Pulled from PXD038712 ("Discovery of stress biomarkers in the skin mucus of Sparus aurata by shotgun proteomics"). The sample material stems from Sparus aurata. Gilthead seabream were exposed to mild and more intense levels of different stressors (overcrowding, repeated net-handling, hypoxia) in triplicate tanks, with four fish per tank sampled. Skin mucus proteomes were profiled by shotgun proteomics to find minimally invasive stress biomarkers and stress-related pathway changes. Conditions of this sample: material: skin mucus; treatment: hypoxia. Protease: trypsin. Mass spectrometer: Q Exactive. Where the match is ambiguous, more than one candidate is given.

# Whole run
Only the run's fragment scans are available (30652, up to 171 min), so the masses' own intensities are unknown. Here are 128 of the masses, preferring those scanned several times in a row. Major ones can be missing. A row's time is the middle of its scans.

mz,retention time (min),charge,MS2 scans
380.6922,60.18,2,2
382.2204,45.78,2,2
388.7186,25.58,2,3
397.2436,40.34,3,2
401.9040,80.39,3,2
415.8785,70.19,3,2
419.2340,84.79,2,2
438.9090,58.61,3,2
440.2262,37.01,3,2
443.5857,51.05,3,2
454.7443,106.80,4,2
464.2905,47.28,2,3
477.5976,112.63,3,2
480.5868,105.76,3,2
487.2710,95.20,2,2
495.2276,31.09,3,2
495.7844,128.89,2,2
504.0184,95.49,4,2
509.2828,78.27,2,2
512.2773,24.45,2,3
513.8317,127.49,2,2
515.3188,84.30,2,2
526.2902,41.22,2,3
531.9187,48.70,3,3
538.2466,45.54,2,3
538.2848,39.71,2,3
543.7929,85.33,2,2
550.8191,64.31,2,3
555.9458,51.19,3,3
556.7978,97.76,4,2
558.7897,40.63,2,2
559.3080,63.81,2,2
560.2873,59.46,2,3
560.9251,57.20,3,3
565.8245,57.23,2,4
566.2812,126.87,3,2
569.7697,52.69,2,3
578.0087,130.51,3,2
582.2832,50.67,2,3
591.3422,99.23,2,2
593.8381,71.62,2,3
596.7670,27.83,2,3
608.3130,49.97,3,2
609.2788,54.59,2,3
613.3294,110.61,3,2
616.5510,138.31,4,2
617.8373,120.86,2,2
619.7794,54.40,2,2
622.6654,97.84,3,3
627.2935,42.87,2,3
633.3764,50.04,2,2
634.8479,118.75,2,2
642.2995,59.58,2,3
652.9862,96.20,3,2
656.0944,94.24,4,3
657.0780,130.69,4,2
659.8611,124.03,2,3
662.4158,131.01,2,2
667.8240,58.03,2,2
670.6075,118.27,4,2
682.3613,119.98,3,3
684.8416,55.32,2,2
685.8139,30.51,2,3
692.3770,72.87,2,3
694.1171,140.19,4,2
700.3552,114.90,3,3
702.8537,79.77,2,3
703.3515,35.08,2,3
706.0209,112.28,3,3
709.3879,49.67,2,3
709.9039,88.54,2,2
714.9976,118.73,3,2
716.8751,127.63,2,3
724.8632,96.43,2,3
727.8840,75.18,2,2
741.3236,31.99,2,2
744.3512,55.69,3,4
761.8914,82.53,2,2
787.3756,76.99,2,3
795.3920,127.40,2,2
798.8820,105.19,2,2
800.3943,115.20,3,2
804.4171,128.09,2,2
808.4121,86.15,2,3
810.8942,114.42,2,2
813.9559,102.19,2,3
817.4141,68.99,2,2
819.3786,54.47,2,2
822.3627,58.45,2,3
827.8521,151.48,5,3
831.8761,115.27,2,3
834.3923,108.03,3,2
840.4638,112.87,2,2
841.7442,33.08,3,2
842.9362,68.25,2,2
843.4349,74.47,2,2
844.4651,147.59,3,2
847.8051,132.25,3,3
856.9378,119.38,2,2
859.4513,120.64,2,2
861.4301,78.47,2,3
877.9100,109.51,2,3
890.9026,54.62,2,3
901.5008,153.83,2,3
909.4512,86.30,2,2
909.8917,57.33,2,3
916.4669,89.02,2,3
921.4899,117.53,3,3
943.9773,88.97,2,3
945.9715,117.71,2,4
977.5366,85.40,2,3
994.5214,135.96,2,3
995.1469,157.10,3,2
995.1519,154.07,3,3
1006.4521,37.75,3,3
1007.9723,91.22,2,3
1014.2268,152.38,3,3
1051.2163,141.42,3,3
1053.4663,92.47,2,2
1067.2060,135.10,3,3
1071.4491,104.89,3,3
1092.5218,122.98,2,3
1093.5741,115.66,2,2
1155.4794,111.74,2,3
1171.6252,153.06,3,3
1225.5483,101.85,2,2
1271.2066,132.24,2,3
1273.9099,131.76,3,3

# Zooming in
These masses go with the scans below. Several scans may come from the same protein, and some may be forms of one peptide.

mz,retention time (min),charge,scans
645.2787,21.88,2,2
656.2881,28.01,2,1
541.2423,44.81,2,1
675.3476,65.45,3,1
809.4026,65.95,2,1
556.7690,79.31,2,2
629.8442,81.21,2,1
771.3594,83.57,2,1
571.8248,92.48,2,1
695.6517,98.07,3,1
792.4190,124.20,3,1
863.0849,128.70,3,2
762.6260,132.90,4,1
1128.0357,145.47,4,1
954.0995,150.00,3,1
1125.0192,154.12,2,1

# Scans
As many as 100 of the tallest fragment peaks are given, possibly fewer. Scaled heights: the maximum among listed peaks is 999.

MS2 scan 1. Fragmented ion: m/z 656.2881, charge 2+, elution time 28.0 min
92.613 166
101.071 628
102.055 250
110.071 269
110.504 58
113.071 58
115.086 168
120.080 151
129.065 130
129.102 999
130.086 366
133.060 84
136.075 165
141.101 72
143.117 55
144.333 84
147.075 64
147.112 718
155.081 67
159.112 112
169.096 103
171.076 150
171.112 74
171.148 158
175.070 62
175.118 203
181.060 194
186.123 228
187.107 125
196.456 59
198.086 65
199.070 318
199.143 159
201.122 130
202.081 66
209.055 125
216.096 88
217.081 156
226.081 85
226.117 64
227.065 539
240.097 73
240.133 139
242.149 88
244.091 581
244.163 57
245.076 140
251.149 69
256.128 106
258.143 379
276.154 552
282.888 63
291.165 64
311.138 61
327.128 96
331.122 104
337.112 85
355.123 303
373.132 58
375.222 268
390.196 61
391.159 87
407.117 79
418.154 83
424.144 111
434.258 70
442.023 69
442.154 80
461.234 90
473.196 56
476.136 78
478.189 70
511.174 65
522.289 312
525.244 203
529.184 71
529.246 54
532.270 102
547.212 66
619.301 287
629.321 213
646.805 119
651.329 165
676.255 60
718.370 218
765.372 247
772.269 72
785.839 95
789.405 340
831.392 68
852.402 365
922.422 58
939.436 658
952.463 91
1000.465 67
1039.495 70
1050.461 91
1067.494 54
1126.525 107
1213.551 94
Top candidate: EDQSSNEFVEK - firm
Source protein: Sorting nexin-2 (SNX2, A0A671UT52)
Peak annotations: {"y1 +K": 147.112, "y2 +E": 276.154, "y3 +V": 375.222, "y4 +F": 522.289, "y5 +E": 651.329, "y6 +N": 765.372, "y7 +S": 852.402, "y8 +S": 939.436, "y9 +Q": 1067.494, "b2 +ED": 245.076, "b3 +Q": 373.132, "y1-H2O": 129.102, "y1-NH3": 130.086, "y2-H2O": 258.143, "y9-NH3": 1050.461, "y9-H2O++": 525.244, "b2-H2O": 227.065, "b3-H2O": 355.123, "b4-H2O": 442.154, "b5-H2O": 529.184, "b7-H2O": 772.269, "a1": 102.055, "a2": 217.081, "int(DQS)": 331.122, "int(NEF)": 391.159, "int(DQSS)": 418.154, "int(SNEF)": 478.189, "immonium Q": 101.071, "immonium F": 120.080}

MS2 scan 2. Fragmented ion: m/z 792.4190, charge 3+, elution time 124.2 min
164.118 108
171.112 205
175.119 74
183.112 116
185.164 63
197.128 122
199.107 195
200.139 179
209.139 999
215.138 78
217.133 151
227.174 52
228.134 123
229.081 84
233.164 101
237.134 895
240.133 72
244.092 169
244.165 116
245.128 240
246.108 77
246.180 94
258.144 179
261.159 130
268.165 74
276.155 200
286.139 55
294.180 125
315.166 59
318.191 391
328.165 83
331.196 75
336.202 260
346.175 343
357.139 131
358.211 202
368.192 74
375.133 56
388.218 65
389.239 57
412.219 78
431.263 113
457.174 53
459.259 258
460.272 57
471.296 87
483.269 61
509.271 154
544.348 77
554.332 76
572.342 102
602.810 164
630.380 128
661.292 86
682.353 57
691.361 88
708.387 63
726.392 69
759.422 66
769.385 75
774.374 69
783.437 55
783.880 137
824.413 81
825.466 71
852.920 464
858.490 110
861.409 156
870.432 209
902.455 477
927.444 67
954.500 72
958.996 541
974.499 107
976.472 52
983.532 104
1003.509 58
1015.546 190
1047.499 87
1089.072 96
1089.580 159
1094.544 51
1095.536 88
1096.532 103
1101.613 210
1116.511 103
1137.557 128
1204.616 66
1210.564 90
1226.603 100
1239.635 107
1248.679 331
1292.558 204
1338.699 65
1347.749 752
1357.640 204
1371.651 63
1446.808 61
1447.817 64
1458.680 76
Top candidate: TPFLLVGTQVDLREDSNTIEK - firm
Source protein: Cell division control protein 42 homolog (cdc42l, A0A671YAL5)
Peak annotations: {"y2 +EK": 276.155, "y3 +I": 389.239, "y6 +SNT": 691.361, "y10": 1204.616, "y10++": 602.810, "y14++": 824.413, "y15++ +G": 852.920, "y16++ +V": 902.455, "y17++ +L": 958.996, "y18++ +L": 1015.546, "y19++ +F": 1089.072, "b2 +TP": 199.107, "b3 +F": 346.175, "b4 +L": 459.259, "b5 +L": 572.342, "y2-H2O": 258.144, "y4-NH3++": 237.134, "b3-H2O": 328.165, "b5-H2O": 554.332, "a2": 171.112, "a4": 431.263, "a5": 544.348, "int(PFL)": 358.211, "int(PFLL)": 471.296, "y19++ isotope": 1089.580}
Probable co-eluting peptide: HVVFGSVVEGLDVVK, charge 2, m/z 792.44; its peaks: y2 246.180, b3 336.202, y4 460.272, b4 483.269, y6 630.380, b7 726.392, y7 759.422, y8 858.490, b9 954.500, y11 1101.613, b12 1239.635, y12 1248.679, b13 1338.699, y13 1347.749, y14 1446.808

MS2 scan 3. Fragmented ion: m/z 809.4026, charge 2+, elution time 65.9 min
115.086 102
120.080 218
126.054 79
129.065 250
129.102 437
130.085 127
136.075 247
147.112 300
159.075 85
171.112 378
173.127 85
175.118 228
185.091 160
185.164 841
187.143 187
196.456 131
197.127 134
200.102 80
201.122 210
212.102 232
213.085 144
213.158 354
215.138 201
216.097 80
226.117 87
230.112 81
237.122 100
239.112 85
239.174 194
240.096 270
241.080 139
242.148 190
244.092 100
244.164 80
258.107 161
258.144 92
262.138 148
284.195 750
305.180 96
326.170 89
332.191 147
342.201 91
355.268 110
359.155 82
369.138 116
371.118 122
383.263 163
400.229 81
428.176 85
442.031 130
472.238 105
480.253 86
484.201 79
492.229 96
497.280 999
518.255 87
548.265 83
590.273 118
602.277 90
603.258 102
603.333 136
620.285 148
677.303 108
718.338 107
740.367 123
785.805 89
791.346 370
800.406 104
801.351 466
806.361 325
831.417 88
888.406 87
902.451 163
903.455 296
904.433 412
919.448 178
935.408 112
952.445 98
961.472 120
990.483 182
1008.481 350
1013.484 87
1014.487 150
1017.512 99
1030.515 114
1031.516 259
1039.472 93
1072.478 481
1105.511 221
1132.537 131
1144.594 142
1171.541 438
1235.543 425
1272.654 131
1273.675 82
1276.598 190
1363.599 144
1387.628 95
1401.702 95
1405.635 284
Top candidate: LVEGSDLLNEQDSAK - firm
Source protein: MAP7 domain containing 3 (map7d3, A0A671UYD9)
Peak annotations: {"y1 +K": 147.112, "y3 +SA": 305.180, "y5 +QD": 548.265, "y6 +E": 677.303, "y7 +N": 791.346, "y8 +L": 904.433, "y9 +L": 1017.512, "y10 +D": 1132.537, "y12 +GS": 1276.598, "y13 +E": 1405.635, "b2 +LV": 213.158, "b3 +E": 342.201, "y1-H2O": 129.102, "y1-NH3": 130.085, "y2-NH3": 201.122, "y13-H2O": 1387.628, "a2": 185.164}

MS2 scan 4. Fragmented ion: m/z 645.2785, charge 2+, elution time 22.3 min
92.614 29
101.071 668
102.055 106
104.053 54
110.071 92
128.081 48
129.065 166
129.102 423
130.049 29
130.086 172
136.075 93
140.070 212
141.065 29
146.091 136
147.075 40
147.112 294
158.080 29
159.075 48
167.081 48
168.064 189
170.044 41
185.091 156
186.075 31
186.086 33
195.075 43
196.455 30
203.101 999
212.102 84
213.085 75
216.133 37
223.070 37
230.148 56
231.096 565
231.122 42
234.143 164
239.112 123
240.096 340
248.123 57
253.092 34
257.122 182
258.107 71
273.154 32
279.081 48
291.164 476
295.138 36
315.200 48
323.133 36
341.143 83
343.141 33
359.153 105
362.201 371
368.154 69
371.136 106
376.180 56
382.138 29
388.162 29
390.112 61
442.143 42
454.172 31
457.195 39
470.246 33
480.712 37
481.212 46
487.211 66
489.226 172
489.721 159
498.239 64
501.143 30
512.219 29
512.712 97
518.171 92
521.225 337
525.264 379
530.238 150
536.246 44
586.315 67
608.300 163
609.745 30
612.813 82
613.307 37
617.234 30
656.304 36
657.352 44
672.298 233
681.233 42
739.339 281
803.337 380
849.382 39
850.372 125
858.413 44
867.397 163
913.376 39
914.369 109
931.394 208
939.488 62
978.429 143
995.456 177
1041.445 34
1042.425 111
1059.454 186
Top candidate: TEQQMM[+15.9949]YAGSK - good; else TEQQM[+15.9949]MYAGSK - speculative
Source protein: Glia maturation factor (gmfg, A0A671UPP9)
Peak annotations, taking the likeliest candidate: {"y1 +K": 147.112, "y2 +S": 234.143, "y3 +G": 291.164, "y4 +A": 362.201, "y5 +Y": 525.264, "y6 +M[+15.9949]": 672.298, "y7 +M": 803.337, "y8 +Q": 931.394, "y9 +Q": 1059.454, "b2 +TE": 231.096, "b3 +Q": 359.153, "b4 +Q": 487.211, "y1-H2O": 129.102, "y1-NH3": 130.086, "y2-H2O": 216.133, "y3-H2O": 273.154, "y6-CH4SO": 608.300, "y7-CH4SO": 739.339, "y8-CH4SO": 867.397, "y8-H2O": 913.376, "y8-NH3": 914.369, "y8-H2O++": 457.195, "y9-CH4SO": 995.456, "y9-H2O": 1041.445, "y9-NH3": 1042.425, "y9-H2O++": 521.225, "b2-H2O": 213.085, "b3-H2O": 341.143, "a2": 203.101, "int(AG)": 129.065, "int(EQ-H2O)": 240.096, "int(QQ)": 257.122, "int(EQ)": 258.107, "int(MM[+15.9949])": 279.081, "int(M[+15.9949]YA)": 382.138, "int(QQM)": 388.162, "int(MM[+15.9949]Y)": 442.143, "immonium Q": 101.071, "immonium E": 102.055, "immonium M": 104.053, "immonium Y": 136.075}

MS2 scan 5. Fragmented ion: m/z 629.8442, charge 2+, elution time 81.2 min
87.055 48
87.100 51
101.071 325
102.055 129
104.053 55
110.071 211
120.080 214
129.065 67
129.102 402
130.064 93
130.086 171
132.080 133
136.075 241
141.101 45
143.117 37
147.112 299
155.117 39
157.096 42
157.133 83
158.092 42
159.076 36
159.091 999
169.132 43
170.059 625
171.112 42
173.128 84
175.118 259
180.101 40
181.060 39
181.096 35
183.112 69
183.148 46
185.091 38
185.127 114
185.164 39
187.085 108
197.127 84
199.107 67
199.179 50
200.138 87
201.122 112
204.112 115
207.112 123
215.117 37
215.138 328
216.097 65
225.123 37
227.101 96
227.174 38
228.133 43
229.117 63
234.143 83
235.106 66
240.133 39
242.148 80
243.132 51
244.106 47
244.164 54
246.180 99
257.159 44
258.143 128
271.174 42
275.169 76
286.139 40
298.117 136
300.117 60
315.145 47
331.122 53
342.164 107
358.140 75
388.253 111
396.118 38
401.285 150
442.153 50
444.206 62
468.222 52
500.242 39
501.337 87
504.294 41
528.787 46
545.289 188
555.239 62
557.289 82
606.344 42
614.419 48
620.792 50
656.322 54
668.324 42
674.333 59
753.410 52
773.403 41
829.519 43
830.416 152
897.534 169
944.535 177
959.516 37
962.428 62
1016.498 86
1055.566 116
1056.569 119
Top candidate: WQDSQLLLQK - firm
Source protein: Sorting nexin-2 (SNX2, A0A671UT52)
Peak annotations: {"y1 +K": 147.112, "y2 +Q": 275.169, "y3 +L": 388.253, "y4 +L": 501.337, "y5 +L": 614.419, "y8 +DSQ": 944.535, "b2 +WQ": 315.145, "y1-H2O": 129.102, "y1-NH3": 130.086, "y2-H2O": 257.159, "y2-NH3": 258.143, "y9-NH3": 1055.566, "b2-NH3": 298.117, "int(QDS)": 331.122, "int(DSQL)": 444.206, "immonium Q": 101.071, "immonium W": 159.091, "y9-NH3 isotope": 1056.569}

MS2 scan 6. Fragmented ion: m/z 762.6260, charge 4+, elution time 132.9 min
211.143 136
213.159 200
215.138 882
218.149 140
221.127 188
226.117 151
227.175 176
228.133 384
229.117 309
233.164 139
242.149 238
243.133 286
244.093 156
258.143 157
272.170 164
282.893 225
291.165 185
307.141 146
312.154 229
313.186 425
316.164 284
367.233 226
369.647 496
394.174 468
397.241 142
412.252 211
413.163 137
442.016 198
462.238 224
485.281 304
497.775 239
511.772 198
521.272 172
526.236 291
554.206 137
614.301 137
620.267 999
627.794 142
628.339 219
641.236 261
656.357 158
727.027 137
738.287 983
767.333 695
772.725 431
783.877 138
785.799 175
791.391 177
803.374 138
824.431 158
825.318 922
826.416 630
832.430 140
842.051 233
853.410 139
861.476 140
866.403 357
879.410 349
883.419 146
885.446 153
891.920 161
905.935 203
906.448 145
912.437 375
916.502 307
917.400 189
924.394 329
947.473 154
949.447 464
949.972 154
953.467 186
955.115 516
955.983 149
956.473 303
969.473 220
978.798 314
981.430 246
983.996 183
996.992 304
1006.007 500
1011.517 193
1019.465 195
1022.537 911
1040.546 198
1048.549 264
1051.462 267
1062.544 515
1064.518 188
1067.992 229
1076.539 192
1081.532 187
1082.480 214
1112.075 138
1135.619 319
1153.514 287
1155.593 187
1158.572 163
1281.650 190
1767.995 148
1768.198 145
Top candidate: LAQVLDDDERIRDQLETLVSPSC[+57.0215]SC[+57.0215]K - firm
Source protein: PDS5 cohesin associated factor B (PDS5B, A0A671XSJ4)
Peak annotations: {"y2 +C[+57.0215]K": 307.141, "y3 +S": 394.174, "y4 +C[+57.0215]": 554.206, "y5 +S": 641.236, "y6 +P": 738.287, "y6++": 369.647, "y7 +S": 825.318, "y7++": 413.163, "y8 +V": 924.394, "y20+++": 803.374, "y22+++ +LD": 879.410, "y23+++ +V": 912.437, "y24+++ +Q": 955.115, "y25+++ +A": 978.798, "b3 +LAQ": 313.186, "b4 +V": 412.252, "b17++": 1006.007, "b18++ +L": 1062.544, "b19++ +V": 1112.075, "b20++ +S": 1155.593, "y9-H2O": 1019.465, "b17-H2O++": 996.992, "int(LVSP)": 397.241}
Probable co-eluting peptide: NLLQHGYPVIATDVFPESC[+57.0215]K, charge 3, m/z 763.39; its peaks: b2 228.133, y5 620.267, y6 767.333, b7 826.416, y7 866.403, y8 981.430, b9 1022.537, y9 1082.480, b10 1135.619, y10 1153.514

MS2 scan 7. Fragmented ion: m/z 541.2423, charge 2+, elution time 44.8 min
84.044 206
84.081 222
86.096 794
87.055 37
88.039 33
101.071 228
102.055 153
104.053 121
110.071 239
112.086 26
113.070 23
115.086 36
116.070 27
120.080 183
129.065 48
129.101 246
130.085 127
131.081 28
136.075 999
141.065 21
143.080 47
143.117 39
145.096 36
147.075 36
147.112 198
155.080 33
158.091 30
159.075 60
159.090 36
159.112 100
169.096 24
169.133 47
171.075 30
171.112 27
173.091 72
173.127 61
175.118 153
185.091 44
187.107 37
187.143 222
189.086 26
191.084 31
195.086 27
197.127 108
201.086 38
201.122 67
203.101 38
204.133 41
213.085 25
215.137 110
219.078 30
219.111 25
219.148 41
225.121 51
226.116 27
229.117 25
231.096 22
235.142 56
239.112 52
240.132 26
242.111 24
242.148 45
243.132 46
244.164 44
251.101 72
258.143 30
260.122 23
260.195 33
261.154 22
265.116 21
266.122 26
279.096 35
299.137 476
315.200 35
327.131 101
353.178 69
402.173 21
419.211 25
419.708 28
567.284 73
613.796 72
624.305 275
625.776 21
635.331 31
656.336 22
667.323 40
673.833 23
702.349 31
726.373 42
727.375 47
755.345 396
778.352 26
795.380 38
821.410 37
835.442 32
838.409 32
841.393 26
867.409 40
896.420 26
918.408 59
Top candidate: YYMGGAYTR - firm
Source protein: Fibrinogen beta chain (fgb, A0A671UJ46)
Peak annotations: {"y1 +R": 175.118, "y5": 567.284, "y6 +G": 624.305, "y7 +M": 755.345, "y8 +Y": 918.408, "b2 +YY": 327.131, "y1-NH3": 158.091, "a2": 299.137, "immonium M": 104.053, "immonium R-NH3": 112.086, "immonium Y": 136.075}

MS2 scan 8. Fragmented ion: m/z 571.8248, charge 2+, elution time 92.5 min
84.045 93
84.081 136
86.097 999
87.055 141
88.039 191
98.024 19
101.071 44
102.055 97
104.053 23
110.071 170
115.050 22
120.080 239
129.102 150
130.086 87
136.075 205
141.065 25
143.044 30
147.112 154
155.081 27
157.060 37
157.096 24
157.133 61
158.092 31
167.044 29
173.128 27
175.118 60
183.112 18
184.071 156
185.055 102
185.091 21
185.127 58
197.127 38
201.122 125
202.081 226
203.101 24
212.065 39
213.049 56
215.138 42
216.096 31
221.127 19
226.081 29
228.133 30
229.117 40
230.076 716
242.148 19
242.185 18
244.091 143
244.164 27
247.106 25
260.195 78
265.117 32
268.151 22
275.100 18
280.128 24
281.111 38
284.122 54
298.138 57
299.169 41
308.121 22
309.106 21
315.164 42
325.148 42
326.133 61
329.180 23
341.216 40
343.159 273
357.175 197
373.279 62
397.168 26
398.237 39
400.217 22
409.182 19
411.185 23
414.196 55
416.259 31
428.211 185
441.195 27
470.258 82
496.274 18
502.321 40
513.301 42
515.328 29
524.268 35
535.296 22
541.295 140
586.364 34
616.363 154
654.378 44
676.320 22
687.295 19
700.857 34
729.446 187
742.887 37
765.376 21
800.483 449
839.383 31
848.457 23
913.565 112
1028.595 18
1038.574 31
Top candidate: NDIAINELIK - firm
Source protein: 26S proteasome non-ATPase regulatory subunit 7 (PSMD7, A0A671Y590)
Peak annotations: {"y1 +K": 147.112, "y2 +I": 260.195, "y3 +L": 373.279, "y4 +E": 502.321, "y5 +N": 616.363, "y6 +I": 729.446, "y7 +A": 800.483, "y8 +I": 913.565, "y9 +D": 1028.595, "b2 +ND": 230.076, "b3 +I": 343.159, "b4 +A": 414.196, "y1-H2O": 129.102, "y1-NH3": 130.086, "y2-H2O": 242.185, "b2-H2O": 212.065, "b2-NH3": 213.049, "b3-H2O": 325.148, "b3-NH3": 326.133, "b4-NH3": 397.168, "a1": 87.055, "a2": 202.081, "a3": 315.164, "int(IA-CO)": 157.133, "int(IA)": 185.127, "int(DI-CO)": 201.122, "int(NE-CO)": 216.096, "int(NE-H2O)": 226.081, "int(IN)": 228.133, "int(DI)": 229.117, "int(NE)": 244.091, "int(AIN)": 299.169, "int(INE)": 357.175, "int(AINE)": 428.211, "int(INEL)": 470.258, "immonium E-H2O": 84.045, "immonium K-NH3": 84.081, "immonium L/I": 86.097, "immonium D": 88.039, "immonium E": 102.055}

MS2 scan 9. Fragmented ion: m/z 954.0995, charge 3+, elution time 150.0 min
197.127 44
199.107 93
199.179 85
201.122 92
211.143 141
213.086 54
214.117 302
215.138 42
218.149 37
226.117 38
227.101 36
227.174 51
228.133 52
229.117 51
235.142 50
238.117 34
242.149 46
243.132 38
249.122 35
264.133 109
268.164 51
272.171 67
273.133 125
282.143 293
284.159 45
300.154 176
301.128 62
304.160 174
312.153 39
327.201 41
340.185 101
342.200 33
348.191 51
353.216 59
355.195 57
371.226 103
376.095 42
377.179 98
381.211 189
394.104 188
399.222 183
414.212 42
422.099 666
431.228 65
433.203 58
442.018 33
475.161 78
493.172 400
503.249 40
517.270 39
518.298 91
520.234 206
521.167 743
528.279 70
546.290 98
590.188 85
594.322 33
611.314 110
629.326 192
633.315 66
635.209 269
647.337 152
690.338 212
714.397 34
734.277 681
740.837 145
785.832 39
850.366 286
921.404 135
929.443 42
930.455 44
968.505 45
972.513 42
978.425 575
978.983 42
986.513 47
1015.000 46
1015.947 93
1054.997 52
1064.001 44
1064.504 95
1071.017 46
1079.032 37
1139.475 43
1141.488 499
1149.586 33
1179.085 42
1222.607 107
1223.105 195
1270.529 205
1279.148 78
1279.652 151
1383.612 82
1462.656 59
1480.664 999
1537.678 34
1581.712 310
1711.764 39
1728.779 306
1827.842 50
Top candidate: unknown

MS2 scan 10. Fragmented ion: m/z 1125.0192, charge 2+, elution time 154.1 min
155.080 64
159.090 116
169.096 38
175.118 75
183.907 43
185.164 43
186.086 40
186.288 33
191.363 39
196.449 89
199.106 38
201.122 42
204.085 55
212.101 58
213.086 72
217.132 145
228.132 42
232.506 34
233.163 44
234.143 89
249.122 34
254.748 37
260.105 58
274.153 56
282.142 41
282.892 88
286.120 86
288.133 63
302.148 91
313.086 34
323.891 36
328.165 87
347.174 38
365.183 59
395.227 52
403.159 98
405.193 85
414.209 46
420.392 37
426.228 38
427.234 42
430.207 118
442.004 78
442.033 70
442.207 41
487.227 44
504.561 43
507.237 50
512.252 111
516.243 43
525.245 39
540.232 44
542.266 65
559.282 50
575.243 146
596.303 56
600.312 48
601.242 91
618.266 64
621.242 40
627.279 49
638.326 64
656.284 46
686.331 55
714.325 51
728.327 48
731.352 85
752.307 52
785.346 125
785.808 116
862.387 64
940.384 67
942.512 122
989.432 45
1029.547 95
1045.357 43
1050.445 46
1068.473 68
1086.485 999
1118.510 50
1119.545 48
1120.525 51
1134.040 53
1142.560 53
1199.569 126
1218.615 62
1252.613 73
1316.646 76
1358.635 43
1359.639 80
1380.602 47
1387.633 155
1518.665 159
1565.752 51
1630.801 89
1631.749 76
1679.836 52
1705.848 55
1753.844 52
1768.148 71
Top candidate: MGPFGQIMGMIPGFGTDFMSK - firm
Source protein: Signal recognition particle 54 kDa protein (SRP54, A0A671YK47)
Peak annotations: {"y2 +SK": 234.143, "y3 +M": 365.183, "y4 +F": 512.252, "y5 +D": 627.279, "y6 +T": 728.327, "y7 +G": 785.346, "y9 +GF": 989.432, "y10 +P": 1086.485, "y11 +I": 1199.569, "y13 +GM": 1387.633, "y14 +M": 1518.665, "y15 +I": 1631.749, "b3 +MGP": 286.120, "b6 +FGQ": 618.266, "b7 +I": 731.352, "b8 +M": 862.387, "b10 +GM": 1050.445, "y3-H2O": 347.174, "y10-H2O": 1068.473, "b6-NH3": 601.242, "b7-NH3": 714.325, "int(GPF)": 302.148, "int(PFGQ)": 430.207, "int(PGFGTD)": 575.243}

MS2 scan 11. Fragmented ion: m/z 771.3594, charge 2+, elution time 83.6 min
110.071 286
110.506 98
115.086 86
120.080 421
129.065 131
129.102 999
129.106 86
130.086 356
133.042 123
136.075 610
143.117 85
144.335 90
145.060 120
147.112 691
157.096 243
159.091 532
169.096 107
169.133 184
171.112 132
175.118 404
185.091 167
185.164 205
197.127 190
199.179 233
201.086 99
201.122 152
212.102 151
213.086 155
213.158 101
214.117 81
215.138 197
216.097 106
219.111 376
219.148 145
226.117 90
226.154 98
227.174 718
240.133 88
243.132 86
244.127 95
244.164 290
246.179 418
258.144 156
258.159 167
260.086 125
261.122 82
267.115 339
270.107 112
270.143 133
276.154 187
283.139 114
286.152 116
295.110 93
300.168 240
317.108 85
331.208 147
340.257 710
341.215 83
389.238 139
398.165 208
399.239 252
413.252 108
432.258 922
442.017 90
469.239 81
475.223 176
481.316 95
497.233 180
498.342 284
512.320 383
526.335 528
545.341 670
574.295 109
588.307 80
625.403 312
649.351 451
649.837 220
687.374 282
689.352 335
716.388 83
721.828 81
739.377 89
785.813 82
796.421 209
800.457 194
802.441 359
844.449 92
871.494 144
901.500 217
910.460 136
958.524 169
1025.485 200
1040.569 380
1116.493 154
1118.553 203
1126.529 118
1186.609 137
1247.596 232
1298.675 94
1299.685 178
Top candidate: YMEC[+57.0215]SALLQDGVR - good
Source protein: Rho-related GTP-binding protein RhoG (rhogd, A0A671WF54)
Peak annotations: {"y1 +R": 175.118, "y3 +GV": 331.208, "y5 +QD": 574.295, "y6 +L": 687.374, "y7 +L": 800.457, "y8 +A": 871.494, "y9 +S": 958.524, "y10 +C[+57.0215]": 1118.553, "y11 +E": 1247.596, "b2 +YM": 295.110, "a2": 267.115, "immonium C(cam)": 133.042, "immonium Y": 136.075}

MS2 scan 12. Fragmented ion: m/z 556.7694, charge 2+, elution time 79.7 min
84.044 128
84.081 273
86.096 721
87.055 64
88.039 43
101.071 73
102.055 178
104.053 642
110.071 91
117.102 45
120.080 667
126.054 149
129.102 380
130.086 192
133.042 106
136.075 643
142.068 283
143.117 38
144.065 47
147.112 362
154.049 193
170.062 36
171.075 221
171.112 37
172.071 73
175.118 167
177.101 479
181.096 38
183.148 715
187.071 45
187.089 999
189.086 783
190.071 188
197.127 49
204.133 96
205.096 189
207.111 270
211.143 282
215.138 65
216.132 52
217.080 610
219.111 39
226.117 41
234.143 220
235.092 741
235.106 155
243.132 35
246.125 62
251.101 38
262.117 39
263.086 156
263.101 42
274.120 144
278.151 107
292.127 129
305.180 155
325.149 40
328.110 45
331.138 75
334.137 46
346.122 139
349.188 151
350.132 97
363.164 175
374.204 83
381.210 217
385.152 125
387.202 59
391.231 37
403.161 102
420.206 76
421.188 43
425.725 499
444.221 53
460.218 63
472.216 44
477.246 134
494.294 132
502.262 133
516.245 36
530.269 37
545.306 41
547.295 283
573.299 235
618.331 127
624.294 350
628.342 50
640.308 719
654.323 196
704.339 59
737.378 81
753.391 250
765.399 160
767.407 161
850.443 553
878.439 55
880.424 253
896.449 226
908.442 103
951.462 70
Top candidate: GFGNIGFDTGK - good
Source protein: Fibrinogen beta chain (fgb, A0A671UJ46)
Peak annotations: {"y1 +K": 147.112, "y2 +G": 204.133, "y3 +T": 305.180, "y4 +D": 420.206, "y6 +GF": 624.294, "y7 +I": 737.378, "y9 +GN": 908.442, "b2 +GF": 205.096, "b3 +G": 262.117, "y1-H2O": 129.102, "y1-NH3": 130.086, "b5-NH3": 472.216, "a2": 177.101, "immonium K-NH3": 84.081, "immonium L/I": 86.096, "immonium N": 87.055, "immonium D": 88.039, "immonium F": 120.080}
Probable co-eluting peptide: MMPIYQAMK, charge 2, m/z 556.77; its peaks: b2 263.086, y2 278.151, y3 349.188, y4 477.246, y5 640.308, y6 753.391, y7 850.443

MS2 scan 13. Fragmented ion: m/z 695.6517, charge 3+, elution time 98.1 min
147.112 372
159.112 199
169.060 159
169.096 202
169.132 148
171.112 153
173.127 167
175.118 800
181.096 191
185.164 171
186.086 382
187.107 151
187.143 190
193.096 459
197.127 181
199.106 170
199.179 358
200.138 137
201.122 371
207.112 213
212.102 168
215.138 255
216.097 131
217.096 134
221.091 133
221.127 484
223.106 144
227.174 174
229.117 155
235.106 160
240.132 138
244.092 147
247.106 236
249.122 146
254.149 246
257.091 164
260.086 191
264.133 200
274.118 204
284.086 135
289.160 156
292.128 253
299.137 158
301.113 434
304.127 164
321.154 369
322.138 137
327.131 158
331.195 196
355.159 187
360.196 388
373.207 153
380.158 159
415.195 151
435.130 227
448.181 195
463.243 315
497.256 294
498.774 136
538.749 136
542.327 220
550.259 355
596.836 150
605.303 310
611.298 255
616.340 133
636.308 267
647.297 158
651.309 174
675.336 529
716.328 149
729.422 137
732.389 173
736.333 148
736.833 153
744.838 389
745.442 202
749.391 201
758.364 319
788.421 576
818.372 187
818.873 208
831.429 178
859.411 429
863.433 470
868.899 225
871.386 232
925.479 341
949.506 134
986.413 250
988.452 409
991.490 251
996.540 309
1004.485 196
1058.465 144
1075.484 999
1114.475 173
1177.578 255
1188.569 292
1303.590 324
Top candidate: GAGYTFGQDISETFNHANR - firm
Source protein: a variant or close relative of Serine/threonine-protein phosphatase (LOC115581371, A0A671UL29)
Peak annotations: {"y1 +R": 175.118, "y2 +N": 289.160, "y3 +A": 360.196, "y4 +H": 497.256, "y5 +N": 611.298, "y6 +F": 758.364, "y7 +T": 859.411, "y8 +E": 988.452, "y9 +S": 1075.484, "y10 +I": 1188.569, "y11 +D": 1303.590, "y12++ +Q": 716.328, "y13++ +G": 744.838, "y14++ +F": 818.372, "y15++ +T": 868.899, "b3 +GAG": 186.086, "y9-NH3": 1058.465, "y13-NH3++": 736.333, "int(AGY)": 292.128, "int(GQD)": 301.113, "int(GYT-H2O)": 304.127, "int(GYT)": 322.138, "int(FGQD)": 448.181, "y13-NH3++ isotope": 736.833, "y14++ isotope": 818.873}

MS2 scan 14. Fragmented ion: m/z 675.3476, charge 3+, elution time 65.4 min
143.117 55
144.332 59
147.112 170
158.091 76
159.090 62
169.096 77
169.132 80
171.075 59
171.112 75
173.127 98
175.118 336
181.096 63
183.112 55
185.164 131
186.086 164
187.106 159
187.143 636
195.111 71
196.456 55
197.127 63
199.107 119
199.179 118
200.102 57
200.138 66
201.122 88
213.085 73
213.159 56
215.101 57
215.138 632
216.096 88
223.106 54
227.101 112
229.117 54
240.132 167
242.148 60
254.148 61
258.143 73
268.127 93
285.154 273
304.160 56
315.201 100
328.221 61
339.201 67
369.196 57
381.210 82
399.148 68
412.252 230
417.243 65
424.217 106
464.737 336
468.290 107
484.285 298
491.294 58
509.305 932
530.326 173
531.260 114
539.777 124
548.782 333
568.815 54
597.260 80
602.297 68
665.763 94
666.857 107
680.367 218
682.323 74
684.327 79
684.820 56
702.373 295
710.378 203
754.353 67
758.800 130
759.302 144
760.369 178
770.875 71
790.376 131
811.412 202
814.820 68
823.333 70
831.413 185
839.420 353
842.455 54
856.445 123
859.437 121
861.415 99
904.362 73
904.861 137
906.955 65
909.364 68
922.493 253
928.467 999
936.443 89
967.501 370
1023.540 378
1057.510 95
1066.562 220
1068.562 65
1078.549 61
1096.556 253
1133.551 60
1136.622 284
Top candidate: VLRDPEEKEPEGDILER - firm
Source protein: Oxygen-dependent coproporphyrinogen-III oxidase, mitochondrial (CPOX, A0A671YYS3)
Peak annotations: {"y1 +R": 175.118, "y2 +E": 304.160, "y3 +L": 417.243, "y4 +I": 530.326, "y6 +GD": 702.373, "y7 +E": 831.413, "y8 +P": 928.467, "y8++": 464.737, "y9 +E": 1057.510, "y13++": 770.875, "b2 +VL": 213.159, "b4 +RD": 484.285, "b6 +PE": 710.378, "b7 +E": 839.420, "b9 +KE": 1096.556, "b9++": 548.782, "y1-NH3": 158.091, "b9-H2O": 1078.549, "b9-H2O++": 539.777, "a2": 185.164, "a9": 1068.562, "int(PEGD)": 399.148}
Probable co-eluting peptide: TLLTGENIPPPAK, charge 2, m/z 675.89; its peaks: y1 147.112, b2 215.138, y3 315.201, b3 328.221, y4 412.252, y5 509.305, b8 842.455, y9 922.493, y10 1023.540, y11 1136.622

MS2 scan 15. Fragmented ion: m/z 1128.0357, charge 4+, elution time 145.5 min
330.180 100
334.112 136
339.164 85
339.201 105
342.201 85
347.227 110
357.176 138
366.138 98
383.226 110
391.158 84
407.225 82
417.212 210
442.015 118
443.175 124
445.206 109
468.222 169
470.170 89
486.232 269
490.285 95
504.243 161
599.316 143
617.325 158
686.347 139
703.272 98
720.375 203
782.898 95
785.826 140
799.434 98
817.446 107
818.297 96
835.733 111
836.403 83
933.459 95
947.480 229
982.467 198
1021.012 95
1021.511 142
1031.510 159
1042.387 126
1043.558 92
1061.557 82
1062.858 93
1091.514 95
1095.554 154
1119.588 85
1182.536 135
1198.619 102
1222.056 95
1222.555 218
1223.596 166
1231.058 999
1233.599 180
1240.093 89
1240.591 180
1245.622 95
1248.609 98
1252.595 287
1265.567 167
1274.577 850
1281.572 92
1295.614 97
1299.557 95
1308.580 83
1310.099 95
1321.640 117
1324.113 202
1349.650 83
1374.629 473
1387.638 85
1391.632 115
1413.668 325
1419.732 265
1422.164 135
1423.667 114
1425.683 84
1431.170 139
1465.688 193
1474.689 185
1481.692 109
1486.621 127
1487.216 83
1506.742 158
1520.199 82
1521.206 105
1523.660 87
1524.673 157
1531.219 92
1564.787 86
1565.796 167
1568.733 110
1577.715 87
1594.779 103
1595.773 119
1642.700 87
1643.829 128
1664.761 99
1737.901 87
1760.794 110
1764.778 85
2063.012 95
Top candidate: IEVEAALAHPYLEQYYDPTDEPVAEAPFKFDMELDDLPK - tentative
Source protein: Mitogen-activated protein kinase (MAPK1, A0A671U9D9), if the peptide is right
Peak annotations: {"y10": 1222.555, "y13 +PFK": 1594.779, "y16++ +AEA": 933.459, "y18++ +PV": 1031.510, "y22++": 1252.595, "y23++ +D": 1310.099, "y24++ +Y": 1391.632, "y25+++ +Y": 982.467, "b3 +IEV": 342.201, "b14": 1564.787, "b14++": 782.898, "b24-NH3++": 1349.650, "b25-H2O++": 1413.668, "y13 isotope": 1595.773}

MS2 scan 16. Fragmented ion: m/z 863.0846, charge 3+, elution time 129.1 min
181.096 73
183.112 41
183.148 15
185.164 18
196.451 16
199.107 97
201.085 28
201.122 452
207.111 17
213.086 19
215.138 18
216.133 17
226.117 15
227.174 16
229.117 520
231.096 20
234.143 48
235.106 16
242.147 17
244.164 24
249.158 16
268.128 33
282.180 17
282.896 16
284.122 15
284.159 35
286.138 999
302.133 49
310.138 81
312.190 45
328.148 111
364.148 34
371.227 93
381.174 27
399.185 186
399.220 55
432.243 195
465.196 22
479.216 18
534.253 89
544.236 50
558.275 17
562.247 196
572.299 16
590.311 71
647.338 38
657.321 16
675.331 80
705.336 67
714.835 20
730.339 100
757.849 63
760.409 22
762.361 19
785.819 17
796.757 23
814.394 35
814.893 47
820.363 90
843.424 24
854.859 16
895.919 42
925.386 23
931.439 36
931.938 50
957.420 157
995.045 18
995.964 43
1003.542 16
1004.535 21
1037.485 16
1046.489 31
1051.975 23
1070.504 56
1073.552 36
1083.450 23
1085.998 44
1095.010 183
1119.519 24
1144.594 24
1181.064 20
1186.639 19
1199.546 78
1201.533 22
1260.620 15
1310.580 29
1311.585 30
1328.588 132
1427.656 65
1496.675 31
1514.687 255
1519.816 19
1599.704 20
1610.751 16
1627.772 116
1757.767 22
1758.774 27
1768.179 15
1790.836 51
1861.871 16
Top candidate: DLGLPTEAYISVEEIHDDGTPTSK - firm
Source protein: 26S proteasome non-ATPase regulatory subunit 7 (PSMD7, A0A671Y590)
Peak annotations: {"y2 +SK": 234.143, "y4 +PT": 432.243, "y6 +GT": 590.311, "y7 +D": 705.336, "y8 +D": 820.363, "y9 +H": 957.420, "y9++": 479.216, "y10 +I": 1070.504, "y11 +E": 1199.546, "y12 +E": 1328.588, "y13 +V": 1427.656, "y14 +S": 1514.687, "y14++": 757.849, "y15 +I": 1627.772, "y15++": 814.394, "y16 +Y": 1790.836, "y16++": 895.919, "y17 +A": 1861.871, "y17++": 931.439, "y18++ +E": 995.964, "y19++ +T": 1046.489, "y20++ +P": 1095.010, "b2 +DL": 229.117, "b3 +G": 286.138, "b4 +L": 399.220, "b10": 1073.552, "y2-H2O": 216.133, "y6-H2O": 572.299, "y12-H2O": 1310.580, "y14-H2O": 1496.675, "y15-NH3": 1610.751, "y19-H2O++": 1037.485, "y20-H2O++": 1085.998, "b3-H2O": 268.128, "a2": 201.122, "a4": 371.227, "int(PT-H2O)": 181.096, "int(PT)": 199.107, "int(EA)": 201.085, "int(AY-CO)": 207.111, "int(TE-H2O)": 213.086, "int(TE)": 231.096, "int(AY)": 235.106, "int(TEA-H2O)": 284.122, "int(TEA)": 302.133, "int(PTE-H2O)": 310.138, "int(LPT)": 312.190, "int(PTE)": 328.148, "int(EAY)": 364.148, "int(PTEA)": 399.185, "int(TEAY)": 465.196, "int(PTEAY)": 562.247, "int(PTEAYI)": 675.331, "y15++ isotope": 814.893, "y17++ isotope": 931.938, "y12-H2O isotope": 1311.585}

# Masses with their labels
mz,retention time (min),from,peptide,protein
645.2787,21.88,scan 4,TEQQMM[+15.9949]YAGSK (site uncertain),gmfg
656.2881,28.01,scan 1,EDQSSNEFVEK,SNX2
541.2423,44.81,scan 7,YYMGGAYTR,fgb
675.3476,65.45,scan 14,VLRDPEEKEPEGDILER,CPOX
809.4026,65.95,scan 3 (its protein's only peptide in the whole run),LVEGSDLLNEQDSAK,map7d3 (rests on one peptide)
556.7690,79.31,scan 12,GFGNIGFDTGK,fgb
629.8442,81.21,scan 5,WQDSQLLLQK,SNX2
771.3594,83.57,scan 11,YMEC[+57.0215]SALLQDGVR,rhogd
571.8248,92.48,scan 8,NDIAINELIK,PSMD7
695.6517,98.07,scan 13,GAGYTFGQDISETFNHANR,a variant or close relative of Serine/threonine-protein phosphatase (A0A671UL29)
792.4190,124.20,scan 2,TPFLLVGTQVDLREDSNTIEK,cdc42l
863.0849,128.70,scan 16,DLGLPTEAYISVEEIHDDGTPTSK,PSMD7
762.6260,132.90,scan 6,LAQVLDDDERIRDQLETLVSPSC[+57.0215]SC[+57.0215]K,PDS5B
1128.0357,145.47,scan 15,IEVEAALAHPYLEQYYDPTDEPVAEAPFKFDMELDDLPK (uncertain),"MAPK1, if the peptide is right"
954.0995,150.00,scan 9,unassigned,-
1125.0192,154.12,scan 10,MGPFGQIMGMIPGFGTDFMSK,SRP54

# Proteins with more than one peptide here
- Scans 1 and 5: 2 peptides of Sorting nexin-2 (SNX2, A0A671UT52). These scans cover residues 214-224 and 407-416 of its 513 residues.
- Scans 7 and 12: 2 peptides of Fibrinogen beta chain (fgb, A0A671UJ46). These scans cover residues 304-314 and 447-455 of its 493 residues.
- Scans 8 and 16: 2 peptides of 26S proteasome non-ATPase regulatory subunit 7 (PSMD7, A0A671Y590). These scans cover residues 104-113 and 130-153 of its 330 residues.